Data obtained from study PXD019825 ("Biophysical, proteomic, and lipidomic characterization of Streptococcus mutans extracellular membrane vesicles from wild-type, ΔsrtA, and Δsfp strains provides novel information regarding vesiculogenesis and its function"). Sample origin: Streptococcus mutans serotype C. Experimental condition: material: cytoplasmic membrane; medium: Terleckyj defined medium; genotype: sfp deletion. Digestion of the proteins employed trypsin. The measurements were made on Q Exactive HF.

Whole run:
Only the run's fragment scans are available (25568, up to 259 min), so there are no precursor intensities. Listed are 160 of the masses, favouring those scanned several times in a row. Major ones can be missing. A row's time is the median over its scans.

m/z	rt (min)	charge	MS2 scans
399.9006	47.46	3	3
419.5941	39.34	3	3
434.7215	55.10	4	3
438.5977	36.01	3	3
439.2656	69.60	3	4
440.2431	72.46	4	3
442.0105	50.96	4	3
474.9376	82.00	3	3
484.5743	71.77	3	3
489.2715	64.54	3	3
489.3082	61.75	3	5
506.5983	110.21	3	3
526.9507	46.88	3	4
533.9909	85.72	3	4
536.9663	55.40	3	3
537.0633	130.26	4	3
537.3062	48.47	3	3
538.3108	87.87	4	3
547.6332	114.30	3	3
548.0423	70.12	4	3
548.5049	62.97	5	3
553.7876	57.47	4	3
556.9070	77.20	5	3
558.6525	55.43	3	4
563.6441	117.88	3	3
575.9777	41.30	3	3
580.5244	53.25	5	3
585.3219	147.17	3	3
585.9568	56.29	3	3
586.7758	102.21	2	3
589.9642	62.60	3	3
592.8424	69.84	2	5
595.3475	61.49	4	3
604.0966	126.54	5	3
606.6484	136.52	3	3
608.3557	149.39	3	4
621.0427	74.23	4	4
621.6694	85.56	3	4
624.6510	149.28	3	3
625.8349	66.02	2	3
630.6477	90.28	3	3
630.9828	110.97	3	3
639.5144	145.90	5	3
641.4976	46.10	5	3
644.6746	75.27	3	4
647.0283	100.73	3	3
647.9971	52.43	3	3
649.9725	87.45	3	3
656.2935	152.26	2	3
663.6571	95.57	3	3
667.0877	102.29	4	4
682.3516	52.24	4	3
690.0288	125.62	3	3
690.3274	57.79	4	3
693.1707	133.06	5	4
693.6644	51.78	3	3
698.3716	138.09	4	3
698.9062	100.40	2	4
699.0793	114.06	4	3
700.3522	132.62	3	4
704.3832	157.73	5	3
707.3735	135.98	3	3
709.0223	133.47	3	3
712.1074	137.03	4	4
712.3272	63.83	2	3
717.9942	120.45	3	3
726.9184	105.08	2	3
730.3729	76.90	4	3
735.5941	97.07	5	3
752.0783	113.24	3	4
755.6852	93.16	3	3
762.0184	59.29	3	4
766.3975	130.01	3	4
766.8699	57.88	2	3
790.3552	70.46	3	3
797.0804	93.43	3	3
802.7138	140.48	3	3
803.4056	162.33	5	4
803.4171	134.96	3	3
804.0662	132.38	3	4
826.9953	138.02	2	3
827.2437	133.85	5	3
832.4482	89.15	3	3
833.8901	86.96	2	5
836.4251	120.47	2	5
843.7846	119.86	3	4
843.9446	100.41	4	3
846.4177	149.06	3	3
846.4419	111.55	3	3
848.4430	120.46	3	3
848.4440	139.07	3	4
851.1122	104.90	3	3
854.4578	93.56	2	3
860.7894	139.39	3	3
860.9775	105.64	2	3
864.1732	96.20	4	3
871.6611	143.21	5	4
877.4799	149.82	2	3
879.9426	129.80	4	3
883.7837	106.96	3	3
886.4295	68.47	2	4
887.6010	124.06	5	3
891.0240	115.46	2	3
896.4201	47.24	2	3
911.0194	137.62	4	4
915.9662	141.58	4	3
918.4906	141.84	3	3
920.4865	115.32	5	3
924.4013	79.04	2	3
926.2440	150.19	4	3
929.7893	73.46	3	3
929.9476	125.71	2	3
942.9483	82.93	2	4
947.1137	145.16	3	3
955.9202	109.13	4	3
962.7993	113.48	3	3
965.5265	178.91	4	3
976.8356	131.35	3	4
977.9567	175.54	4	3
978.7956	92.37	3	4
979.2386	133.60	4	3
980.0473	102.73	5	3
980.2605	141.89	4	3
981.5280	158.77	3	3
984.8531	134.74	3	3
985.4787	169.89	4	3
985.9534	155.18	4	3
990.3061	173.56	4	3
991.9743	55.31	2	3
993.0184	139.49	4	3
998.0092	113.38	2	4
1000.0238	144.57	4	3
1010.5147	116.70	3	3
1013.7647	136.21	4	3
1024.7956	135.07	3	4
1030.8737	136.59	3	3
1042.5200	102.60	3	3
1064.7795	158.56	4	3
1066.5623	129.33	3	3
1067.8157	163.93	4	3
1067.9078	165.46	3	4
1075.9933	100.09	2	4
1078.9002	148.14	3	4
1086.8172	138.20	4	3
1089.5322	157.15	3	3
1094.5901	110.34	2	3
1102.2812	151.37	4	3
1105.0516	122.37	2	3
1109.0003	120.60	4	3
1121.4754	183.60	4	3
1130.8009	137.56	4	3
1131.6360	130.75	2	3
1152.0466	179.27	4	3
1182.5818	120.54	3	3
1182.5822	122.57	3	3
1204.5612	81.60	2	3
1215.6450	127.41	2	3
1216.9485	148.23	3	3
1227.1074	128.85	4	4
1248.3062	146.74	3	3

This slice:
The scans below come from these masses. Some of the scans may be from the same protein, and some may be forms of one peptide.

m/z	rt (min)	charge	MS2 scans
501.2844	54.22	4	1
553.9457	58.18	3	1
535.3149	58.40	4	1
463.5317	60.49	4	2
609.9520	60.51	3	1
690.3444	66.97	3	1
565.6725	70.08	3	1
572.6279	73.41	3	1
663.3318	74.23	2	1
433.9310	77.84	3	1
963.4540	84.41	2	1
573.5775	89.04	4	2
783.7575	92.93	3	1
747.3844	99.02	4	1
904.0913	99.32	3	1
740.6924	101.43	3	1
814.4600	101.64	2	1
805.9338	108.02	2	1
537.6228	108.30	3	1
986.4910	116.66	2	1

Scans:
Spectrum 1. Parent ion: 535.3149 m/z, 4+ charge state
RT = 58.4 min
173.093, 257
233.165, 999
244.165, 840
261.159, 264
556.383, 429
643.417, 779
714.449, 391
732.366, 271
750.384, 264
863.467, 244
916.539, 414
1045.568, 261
Best match: FLAVNHQVTLVTTASAIKPK (confidence 90%)
From: Flavoprotein involved in panthothenate metabolism (SMU_1074, Q8DU74)
Assignments:
  244.165 y2 +PK
  556.383 y5 +AIK
  643.417 y6 +S
  714.449 y7 +A
  916.539 y9 +TT
  261.159 b2 +FL
  233.165 a2
  173.093 internal TA

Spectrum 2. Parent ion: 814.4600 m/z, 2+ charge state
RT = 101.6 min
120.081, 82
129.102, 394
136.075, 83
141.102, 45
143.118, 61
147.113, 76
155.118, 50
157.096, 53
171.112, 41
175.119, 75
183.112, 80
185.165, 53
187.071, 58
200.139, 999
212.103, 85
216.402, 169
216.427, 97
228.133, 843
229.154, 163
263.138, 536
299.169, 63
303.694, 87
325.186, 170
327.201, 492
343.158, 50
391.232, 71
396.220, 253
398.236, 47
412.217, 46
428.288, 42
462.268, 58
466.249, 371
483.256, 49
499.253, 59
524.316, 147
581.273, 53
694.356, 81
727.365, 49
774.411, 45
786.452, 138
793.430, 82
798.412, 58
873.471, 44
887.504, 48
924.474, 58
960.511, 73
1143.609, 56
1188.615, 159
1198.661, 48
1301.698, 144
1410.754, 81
Best match: NIVIDLSSPNIAKPF (confidence 99%)
From: Arginine--tRNA ligase (argS, Q8DRW2)
Assignments:
  263.138 y2 +PF
  391.232 y3 +K
  462.268 y4 +A
  786.452 y7 +PNI
  873.471 y8 +S
  960.511 y9 +S
  1188.615 y11 +DL
  1301.698 y12 +I
  228.133 b2 +NI
  327.201 b3 +V
  200.139 a2
  212.103 internal PN
  299.169 internal NIA
  325.186 internal PNI
  396.220 internal PNIA
  412.217 internal SPNI
  524.316 internal PNIAK
  120.081 imm. F

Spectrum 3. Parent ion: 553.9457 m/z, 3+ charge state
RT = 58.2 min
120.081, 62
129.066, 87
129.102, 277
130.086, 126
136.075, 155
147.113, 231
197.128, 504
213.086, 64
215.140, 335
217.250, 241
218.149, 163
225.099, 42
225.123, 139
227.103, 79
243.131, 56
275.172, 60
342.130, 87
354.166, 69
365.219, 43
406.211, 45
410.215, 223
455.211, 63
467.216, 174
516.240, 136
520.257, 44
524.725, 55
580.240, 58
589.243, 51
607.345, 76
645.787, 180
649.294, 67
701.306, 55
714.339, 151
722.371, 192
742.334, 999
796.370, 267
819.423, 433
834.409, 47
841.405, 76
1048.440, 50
Best match: ERETPEVPDELFAK (confidence 99%)
From: Acetyl-coenzyme A carboxylase carboxyl transferase subunit beta (accD, Q8DSP0)
Assignments:
  147.113 y1 +K
  218.149 y2 +A
  365.219 y3 +F
  607.345 y5 +EL
  722.371 y6 +D
  819.423 y7 +P
  410.215 y7++
  516.240 b4
  742.334 b6 +PE
  841.405 b7 +V
  129.102 y1-H2O
  130.086 y1-NH3
  714.339 a6
  197.128 internal VP
  213.086 internal PD
  227.103 internal PE
  342.130 internal PDE
  455.211 internal PDEL
  120.081 imm. F
Probable second peptide in the scan: EIELEDHFENMGAK [z=3] - b2 243.131, y3 275.172, y4 406.211, y5 520.257, y6 649.294

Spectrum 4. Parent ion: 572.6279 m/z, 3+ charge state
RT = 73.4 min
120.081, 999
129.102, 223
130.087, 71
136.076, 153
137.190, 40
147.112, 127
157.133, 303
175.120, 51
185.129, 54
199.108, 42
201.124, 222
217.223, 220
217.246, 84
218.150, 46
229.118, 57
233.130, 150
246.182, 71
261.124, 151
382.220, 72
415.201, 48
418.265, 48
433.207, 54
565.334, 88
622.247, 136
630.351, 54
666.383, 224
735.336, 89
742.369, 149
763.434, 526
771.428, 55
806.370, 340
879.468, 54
Best match: KSSM[Oxidation]GDLAFPTFSLAK (confidence 99%)
From: Arginine--tRNA ligase (argS, Q8DRW2)
Assignments:
  147.112 y1 +K
  218.150 y2 +A
  418.265 y4 +SL
  565.334 y5 +F
  666.383 y6 +T
  763.434 y7 +P
  382.220 y7++
  622.247 b6
  735.336 b7 +L
  806.370 b8 +A
  129.102 y1-H2O
  130.087 y1-NH3
  201.124 y2-NH3
  742.369 y14-NH3++
  199.108 b2-NH3
  157.133 internal LA-CO
  185.129 internal LA
  229.118 internal DL
  433.207 internal PTFS
  120.081 imm. F

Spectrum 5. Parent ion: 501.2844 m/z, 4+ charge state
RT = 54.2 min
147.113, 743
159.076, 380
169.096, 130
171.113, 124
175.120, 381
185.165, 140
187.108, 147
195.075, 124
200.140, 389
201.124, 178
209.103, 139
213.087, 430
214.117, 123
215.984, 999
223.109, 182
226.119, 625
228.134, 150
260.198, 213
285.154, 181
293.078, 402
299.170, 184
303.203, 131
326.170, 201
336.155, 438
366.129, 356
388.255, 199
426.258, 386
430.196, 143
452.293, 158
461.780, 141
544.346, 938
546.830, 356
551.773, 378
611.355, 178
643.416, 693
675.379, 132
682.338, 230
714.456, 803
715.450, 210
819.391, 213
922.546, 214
Best match: NPDLVNKEAVAHAVGVGAIK (confidence 99%)
From: Arginine--tRNA ligase (argS, Q8DRW2)
Assignments:
  147.113 y1 +K
  260.198 y2 +I
  388.255 y4 +GA
  544.346 y6 +GV
  643.416 y7 +V
  714.456 y8 +A
  426.258 y9++ +H
  922.546 y10 +A
  461.780 y10++
  546.830 y12++ +AV
  611.355 y13++ +E
  195.075 b2-NH3
  214.117 internal GVG
  228.134 internal AVG
  285.154 internal GVGA
  326.170 internal PDL

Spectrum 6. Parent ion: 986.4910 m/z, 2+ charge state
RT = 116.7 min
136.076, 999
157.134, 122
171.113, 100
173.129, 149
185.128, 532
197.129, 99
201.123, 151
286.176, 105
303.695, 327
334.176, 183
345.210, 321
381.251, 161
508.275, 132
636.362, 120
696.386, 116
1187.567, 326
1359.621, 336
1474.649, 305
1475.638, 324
Best match: LAITVDGDSFQEMFTGIK (confidence 90%)
From: Acetyl-coenzyme A carboxylase carboxyl transferase subunit beta (accD, Q8DSP0)
Assignments:
  1187.567 y10
  1359.621 y12 +GD
  1474.649 y13 +D
  185.128 b2 +LA
  381.251 b4-H2O
  157.134 a2
  286.176 internal AIT

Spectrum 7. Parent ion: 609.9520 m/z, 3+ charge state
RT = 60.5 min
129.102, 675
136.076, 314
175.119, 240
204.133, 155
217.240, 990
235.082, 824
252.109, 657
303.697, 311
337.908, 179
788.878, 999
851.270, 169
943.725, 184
Best match: NHPELDEEAREWFR (confidence 60%)
From: Arginine--tRNA ligase (argS, Q8DRW2), if the peptide is right
Assignments:
  175.119 y1 +R
  788.878 y12++
  252.109 b2 +NH
  235.082 b2-NH3

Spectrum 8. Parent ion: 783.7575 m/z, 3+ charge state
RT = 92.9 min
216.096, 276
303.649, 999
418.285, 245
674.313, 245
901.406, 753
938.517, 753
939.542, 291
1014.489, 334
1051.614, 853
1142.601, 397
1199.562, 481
Best match: KAPQIIASELVGQINNSYFEK (confidence 90%)
From: Arginine--tRNA ligase (argS, Q8DRW2)
Assignments:
  901.406 y7
  1014.489 y8 +I
  1199.562 y10 +GQ
  938.517 b9
  1051.614 b10 +L

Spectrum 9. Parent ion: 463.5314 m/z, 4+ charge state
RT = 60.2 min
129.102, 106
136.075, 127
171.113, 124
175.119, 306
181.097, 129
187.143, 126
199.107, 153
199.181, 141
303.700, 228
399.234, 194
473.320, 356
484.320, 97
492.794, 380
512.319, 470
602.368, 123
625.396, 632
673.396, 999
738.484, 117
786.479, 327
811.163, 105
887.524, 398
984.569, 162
Best match: KGNVILLEPTIAEAVKR (confidence 99%)
From: Arginine--tRNA ligase (argS, Q8DRW2)
Assignments:
  175.119 y1 +R
  473.320 y4 +AVK
  602.368 y5 +E
  673.396 y6 +A
  786.479 y7 +I
  887.524 y8 +T
  984.569 y9 +P
  492.794 y9++
  399.234 b4
  512.319 b5 +I
  625.396 b6 +L
  738.484 b7 +L
  484.320 a5
  171.113 internal AV
  181.097 internal PT-H2O
  199.107 internal PT

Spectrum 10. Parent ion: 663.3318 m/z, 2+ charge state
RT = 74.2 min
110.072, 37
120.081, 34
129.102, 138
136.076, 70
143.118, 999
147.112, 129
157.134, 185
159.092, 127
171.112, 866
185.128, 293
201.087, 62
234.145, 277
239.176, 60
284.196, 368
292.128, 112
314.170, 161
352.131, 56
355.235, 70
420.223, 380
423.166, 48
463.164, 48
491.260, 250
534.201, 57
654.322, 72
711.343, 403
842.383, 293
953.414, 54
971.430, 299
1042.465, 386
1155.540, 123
Best match: AVLAEMGYAWSK (confidence 99%)
From: Arginine--tRNA ligase (argS, Q8DRW2)
Assignments:
  147.112 y1 +K
  234.145 y2 +S
  420.223 y3 +W
  491.260 y4 +A
  654.322 y5 +Y
  711.343 y6 +G
  842.383 y7 +M
  971.430 y8 +E
  1042.465 y9 +A
  1155.540 y10 +L
  171.112 b2 +AV
  284.196 b3 +L
  355.235 b4 +A
  129.102 y1-H2O
  953.414 y8-H2O
  143.118 a2
  157.134 internal LA-CO
  185.128 internal LA
  201.087 internal AE
  292.128 internal GYA
  314.170 internal LAE
  352.131 internal MGY
  423.166 internal MGYA
  136.076 imm. Y
  159.092 imm. W

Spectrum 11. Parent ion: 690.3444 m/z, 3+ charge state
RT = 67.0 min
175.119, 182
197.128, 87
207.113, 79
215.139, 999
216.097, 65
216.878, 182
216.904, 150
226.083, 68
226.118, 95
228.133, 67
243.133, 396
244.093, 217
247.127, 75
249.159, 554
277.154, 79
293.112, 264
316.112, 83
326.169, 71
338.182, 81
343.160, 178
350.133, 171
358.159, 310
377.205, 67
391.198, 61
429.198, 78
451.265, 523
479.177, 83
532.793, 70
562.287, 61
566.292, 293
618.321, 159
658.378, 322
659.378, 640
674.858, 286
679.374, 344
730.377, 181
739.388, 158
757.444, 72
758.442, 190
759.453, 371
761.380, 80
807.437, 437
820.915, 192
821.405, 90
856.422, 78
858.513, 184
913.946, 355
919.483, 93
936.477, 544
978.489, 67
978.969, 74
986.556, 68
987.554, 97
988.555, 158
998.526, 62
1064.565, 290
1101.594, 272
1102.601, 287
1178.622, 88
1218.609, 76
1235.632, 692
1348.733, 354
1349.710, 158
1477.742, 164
Best match: LEDAYELGNKEQIDLYR (confidence 99%)
From: DNA recombination protein RmuC (rmuC, A0AAX1K0M4)
Assignments:
  175.119 y1 +R
  338.182 y2 +Y
  451.265 y3 +L
  566.292 y4 +D
  679.374 y5 +I
  807.437 y6 +Q
  936.477 y7 +E
  1064.565 y8 +K
  532.793 y8++
  1178.622 y9 +N
  1235.632 y10 +G
  618.321 y10++
  1348.733 y11 +L
  674.858 y11++
  1477.742 y12 +E
  739.388 y12++
  820.915 y13++ +Y
  856.422 y14++ +A
  913.946 y15++ +D
  243.133 b2 +LE
  358.159 b3 +D
  429.198 b4 +A
  1218.609 y10-NH3
  730.377 y12-H2O++
  215.139 a2
  249.159 internal LY-CO
  277.154 internal LY
  293.112 internal YE
  316.112 internal EDA
  350.133 internal DAY
  479.177 internal EDAY

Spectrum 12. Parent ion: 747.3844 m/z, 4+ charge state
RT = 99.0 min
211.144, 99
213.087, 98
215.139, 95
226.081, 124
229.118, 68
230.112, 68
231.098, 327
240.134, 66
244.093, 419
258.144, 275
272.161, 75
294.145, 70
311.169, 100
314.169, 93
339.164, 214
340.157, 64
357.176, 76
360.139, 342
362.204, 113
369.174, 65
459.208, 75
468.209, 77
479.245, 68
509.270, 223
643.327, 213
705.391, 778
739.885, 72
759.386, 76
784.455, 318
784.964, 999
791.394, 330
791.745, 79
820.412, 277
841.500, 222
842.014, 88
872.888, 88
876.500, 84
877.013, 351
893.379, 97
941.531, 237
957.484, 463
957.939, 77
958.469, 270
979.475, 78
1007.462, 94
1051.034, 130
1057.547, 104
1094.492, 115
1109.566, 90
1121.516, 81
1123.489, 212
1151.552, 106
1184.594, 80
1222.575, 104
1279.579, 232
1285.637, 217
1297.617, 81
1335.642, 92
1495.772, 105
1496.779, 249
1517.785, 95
Best match: unidentified

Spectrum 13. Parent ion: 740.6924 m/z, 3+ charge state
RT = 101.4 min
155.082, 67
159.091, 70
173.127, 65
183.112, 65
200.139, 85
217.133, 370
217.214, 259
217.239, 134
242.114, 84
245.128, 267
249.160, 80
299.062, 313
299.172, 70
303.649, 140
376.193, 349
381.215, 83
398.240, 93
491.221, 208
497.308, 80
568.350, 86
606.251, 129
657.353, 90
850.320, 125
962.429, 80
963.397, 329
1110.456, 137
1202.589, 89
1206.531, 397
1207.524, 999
Best match: QVVAVATAC[Carbamidomethyl]IPFLENDDSNR picked at isotope +1 (confidence 90%)
From: DNA-directed RNA polymerase subunit beta (rpoB, Q8DS46)
Assignments:
  376.193 y3 +SNR
  491.221 y4 +D
  606.251 y5 +D
  962.429 y8 +LEN
  1206.531 y10 +PF
  398.240 b4
  497.308 b5 +V
  568.350 b6 +A
  381.215 b4-NH3
  200.139 a2
  1207.524 y10 M+1

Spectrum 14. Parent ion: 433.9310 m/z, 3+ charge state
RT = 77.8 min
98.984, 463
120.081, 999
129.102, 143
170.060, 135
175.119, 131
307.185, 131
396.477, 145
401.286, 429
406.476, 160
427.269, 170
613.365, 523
Best match: KGQLLFPDLLR (confidence 90%)
From: Metallophosphoesterase (IGS65_005325, A0AAX1K0Q8)
Assignments:
  175.119 y1 +R
  401.286 y3 +LL
  613.365 y5 +PD
  307.185 y5++
  427.269 b4
  120.081 imm. F

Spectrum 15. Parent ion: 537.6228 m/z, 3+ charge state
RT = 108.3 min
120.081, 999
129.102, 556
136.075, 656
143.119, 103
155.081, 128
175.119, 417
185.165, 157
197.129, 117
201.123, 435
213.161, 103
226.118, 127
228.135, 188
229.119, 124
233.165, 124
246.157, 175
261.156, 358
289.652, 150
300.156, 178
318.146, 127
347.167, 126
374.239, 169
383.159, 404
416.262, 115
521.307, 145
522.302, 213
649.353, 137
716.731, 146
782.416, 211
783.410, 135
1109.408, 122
Best match: VEAVGPYINFFLNK (confidence 90%)
From: Arginine--tRNA ligase (argS, Q8DRW2)
Assignments:
  261.156 y2 +NK
  374.239 y3 +L
  521.307 y4 +F
  782.416 y6 +NF
  229.119 b2 +VE
  300.156 b3 +A
  129.102 y1-H2O
  201.123 a2
  155.081 internal GP
  228.135 internal IN
  318.146 internal GPY
  120.081 imm. F
  136.075 imm. Y

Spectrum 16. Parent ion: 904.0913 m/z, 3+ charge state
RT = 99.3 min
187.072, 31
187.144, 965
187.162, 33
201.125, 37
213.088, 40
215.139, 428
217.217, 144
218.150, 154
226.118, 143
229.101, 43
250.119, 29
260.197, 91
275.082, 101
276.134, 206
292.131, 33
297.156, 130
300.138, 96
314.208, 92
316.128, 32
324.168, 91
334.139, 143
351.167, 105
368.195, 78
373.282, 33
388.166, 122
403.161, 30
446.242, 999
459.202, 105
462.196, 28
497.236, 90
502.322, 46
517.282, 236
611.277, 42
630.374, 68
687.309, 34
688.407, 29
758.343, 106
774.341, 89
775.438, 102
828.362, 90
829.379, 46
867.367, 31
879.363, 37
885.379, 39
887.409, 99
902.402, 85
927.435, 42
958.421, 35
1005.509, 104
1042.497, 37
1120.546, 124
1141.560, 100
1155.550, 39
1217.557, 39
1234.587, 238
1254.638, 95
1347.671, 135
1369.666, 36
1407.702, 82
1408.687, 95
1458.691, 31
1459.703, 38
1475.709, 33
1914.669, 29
Best match: AN[Deamidated]FQPQAAENYQLNDTESWEIIK (confidence 98%)
From: a variant or close relative of Arginine--tRNA ligase (argS, Q8DRW2)
Assignments:
  260.197 y2 +IK
  373.282 y3 +I
  187.144 y3++
  502.322 y4 +E
  688.407 y5 +W
  775.438 y6 +S
  1005.509 y8 +TE
  1120.546 y9 +D
  1234.587 y10 +N
  1347.671 y11 +L
  1475.709 y12 +Q
  187.072 b2 +AN[Deamidated]
  334.139 b3 +F
  462.196 b4 +Q
  687.309 b6 +PQ
  758.343 b7 +A
  829.379 b8 +A
  958.421 b9 +E
  1217.557 y10-NH3
  316.128 b3-H2O
  297.156 internal PQA
  368.195 internal PQAA
  403.161 internal ESW
  497.236 internal PQAAE
  611.277 internal PQAAEN

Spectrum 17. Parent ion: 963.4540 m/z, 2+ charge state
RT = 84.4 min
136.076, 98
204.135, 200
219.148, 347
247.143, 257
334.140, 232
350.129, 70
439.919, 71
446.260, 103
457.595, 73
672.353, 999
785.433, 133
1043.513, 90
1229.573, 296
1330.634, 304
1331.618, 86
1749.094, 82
Best match: VFADYTGEEELPELEGK (confidence 99%)
From: Phosphoribosylformylglycinamidine cyclo-ligase (purM, Q8DWL1)
Assignments:
  204.135 y2 +GK
  446.260 y4 +LE
  672.353 y6 +PE
  785.433 y7 +L
  1043.513 y9 +EE
  1229.573 y11 +GE
  1330.634 y12 +T
  247.143 b2 +VF
  219.148 a2
  334.140 internal FAD
  136.076 imm. Y

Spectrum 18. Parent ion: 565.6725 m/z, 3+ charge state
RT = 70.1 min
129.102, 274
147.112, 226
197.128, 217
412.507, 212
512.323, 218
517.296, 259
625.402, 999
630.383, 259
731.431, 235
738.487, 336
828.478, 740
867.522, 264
Against scan 9, this peptide measures about 156.10 Da lighter. Shared peaks include scan 9's b5, b6 and b7. Shifted by that mass: scan 9's y6 to 517.296 (y5 here), y7 to 630.383 (y6 here), y8 to 731.431 (y7 here), y9 to 828.478 (y8 here).
Best match: KGNVILLEPTIAEAVK (confidence 99%)
From: Arginine--tRNA ligase (argS, Q8DRW2)
Assignments:
  147.112 y1 +K
  517.296 y5
  630.383 y6 +I
  731.431 y7 +T
  828.478 y8 +P
  512.323 b5
  625.402 b6 +L
  738.487 b7 +L
  867.522 b8 +E
  129.102 y1-H2O

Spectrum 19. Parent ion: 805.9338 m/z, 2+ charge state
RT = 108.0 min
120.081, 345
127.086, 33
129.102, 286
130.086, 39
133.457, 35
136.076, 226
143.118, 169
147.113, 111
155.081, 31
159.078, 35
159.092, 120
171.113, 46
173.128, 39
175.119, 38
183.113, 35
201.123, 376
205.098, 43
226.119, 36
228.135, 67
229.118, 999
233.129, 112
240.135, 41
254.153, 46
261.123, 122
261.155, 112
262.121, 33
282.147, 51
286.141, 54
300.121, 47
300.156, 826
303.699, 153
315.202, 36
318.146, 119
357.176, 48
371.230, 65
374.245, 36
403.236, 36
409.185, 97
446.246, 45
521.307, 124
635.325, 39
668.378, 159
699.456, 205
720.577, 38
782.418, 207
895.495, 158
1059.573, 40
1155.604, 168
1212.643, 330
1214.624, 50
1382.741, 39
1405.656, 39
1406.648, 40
The same neutral mass as scan 15, at another charge and at about the same time. Shared peaks include that scan's b2, b3, y2, y3, y4 and y6.
Best match: VEAVGPYINFFLNK (confidence 99%)
From: Arginine--tRNA ligase (argS, Q8DRW2)
Assignments:
  147.113 y1 +K
  261.155 y2 +N
  374.245 y3 +L
  521.307 y4 +F
  668.378 y5 +F
  782.418 y6 +N
  895.495 y7 +I
  1155.604 y9 +PY
  1212.643 y10 +G
  1382.741 y12 +AV
  229.118 b2 +VE
  300.156 b3 +A
  129.102 y1-H2O
  130.086 y1-NH3
  282.147 b3-H2O
  201.123 a2
  127.086 internal GP-CO
  143.118 internal AV-CO
  155.081 internal GP
  171.113 internal AV
  228.135 internal IN
  233.129 internal PY-CO
  261.123 internal PY
  262.121 internal NF
  318.146 internal GPY
  357.176 internal EAVG
  409.185 internal NFF
  120.081 imm. F
  136.076 imm. Y

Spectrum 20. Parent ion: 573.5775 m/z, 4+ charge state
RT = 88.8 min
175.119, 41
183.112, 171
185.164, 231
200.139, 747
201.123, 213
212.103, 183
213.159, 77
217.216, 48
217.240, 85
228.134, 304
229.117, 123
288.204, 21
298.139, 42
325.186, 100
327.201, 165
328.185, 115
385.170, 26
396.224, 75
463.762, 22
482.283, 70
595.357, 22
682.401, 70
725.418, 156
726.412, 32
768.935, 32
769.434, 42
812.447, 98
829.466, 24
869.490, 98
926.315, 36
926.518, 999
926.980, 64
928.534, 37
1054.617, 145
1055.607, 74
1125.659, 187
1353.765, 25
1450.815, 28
Compared with scan 2, this peptide measures about 663.38 Da heavier. The peaks in common include that scan's b2 and b3. Shifted by that mass: scan 2's y2 to 926.518 (y8 here), y3 to 1054.617 (y9 here), y4 to 1125.659 (y10 here).
Best match: NIVIDLSSPNIAKPFSIGHLR (confidence 99%)
From: Arginine--tRNA ligase (argS, Q8DRW2)
Assignments:
  175.119 y1 +R
  288.204 y2 +L
  482.283 y4 +GH
  595.357 y5 +I
  682.401 y6 +S
  829.466 y7 +F
  926.518 y8 +P
  463.762 y8++
  1054.617 y9 +K
  1125.659 y10 +A
  725.418 y13++ +PNI
  768.935 y14++ +S
  812.447 y15++ +S
  726.412 y20+++
  228.134 b2 +NI
  327.201 b3 +V
  200.139 a2
  183.112 internal LS-H2O
  185.164 internal IV-CO
  201.123 internal LS
  212.103 internal PN
  213.159 internal IV
  229.117 internal ID
  325.186 internal PNI
  328.185 internal VID
  396.224 internal PNIA
  769.434 y14++ M+1

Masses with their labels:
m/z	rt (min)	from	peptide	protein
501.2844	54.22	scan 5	NPDLVNKEAVAHAVGVGAIK	argS
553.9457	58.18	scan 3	ERETPEVPDELFAK	accD
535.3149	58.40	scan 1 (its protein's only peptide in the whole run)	FLAVNHQVTLVTTASAIKPK	Flavoprotein involved in panthothenate metabolism (Q8DU74) (rests on one peptide)
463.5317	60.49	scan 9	KGNVILLEPTIAEAVKR	argS
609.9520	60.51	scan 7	NHPELDEEAREWFR (uncertain)	argS, if the peptide is right
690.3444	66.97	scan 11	LEDAYELGNKEQIDLYR	rmuC
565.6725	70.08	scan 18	KGNVILLEPTIAEAVK	argS
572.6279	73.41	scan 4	KSSM[Oxidation]GDLAFPTFSLAK	argS
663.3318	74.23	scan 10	AVLAEMGYAWSK	argS
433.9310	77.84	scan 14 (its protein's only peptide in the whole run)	KGQLLFPDLLR	Metallophosphoesterase (A0AAX1K0Q8) (rests on one peptide)
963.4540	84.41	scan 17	VFADYTGEEELPELEGK	purM
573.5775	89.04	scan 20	NIVIDLSSPNIAKPFSIGHLR	argS
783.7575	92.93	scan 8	KAPQIIASELVGQINNSYFEK	argS
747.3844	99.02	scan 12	not assigned	-
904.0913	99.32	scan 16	AN[Deamidated]FQPQAAENYQLNDTESWEIIK	a variant or close relative of argS
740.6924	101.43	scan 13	QVVAVATAC[Carbamidomethyl]IPFLENDDSNR picked at isotope +1	rpoB
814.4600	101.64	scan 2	NIVIDLSSPNIAKPF	argS
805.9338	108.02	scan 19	VEAVGPYINFFLNK	argS
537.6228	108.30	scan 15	VEAVGPYINFFLNK	argS
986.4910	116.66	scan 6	LAITVDGDSFQEMFTGIK	accD

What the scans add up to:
- Scans 2, 4, 5, 8, 9, 10, 15, 16, 18, 19 and 20: 10 peptides of Arginine--tRNA ligase (argS, Q8DRW2) or of its close relatives. Scan 7 may belong here too.
- Scans 3 and 6: 2 peptides of Acetyl-coenzyme A carboxylase carboxyl transferase subunit beta (accD, Q8DSP0). These scans cover residues 24-37 and 71-88 of its 288 residues.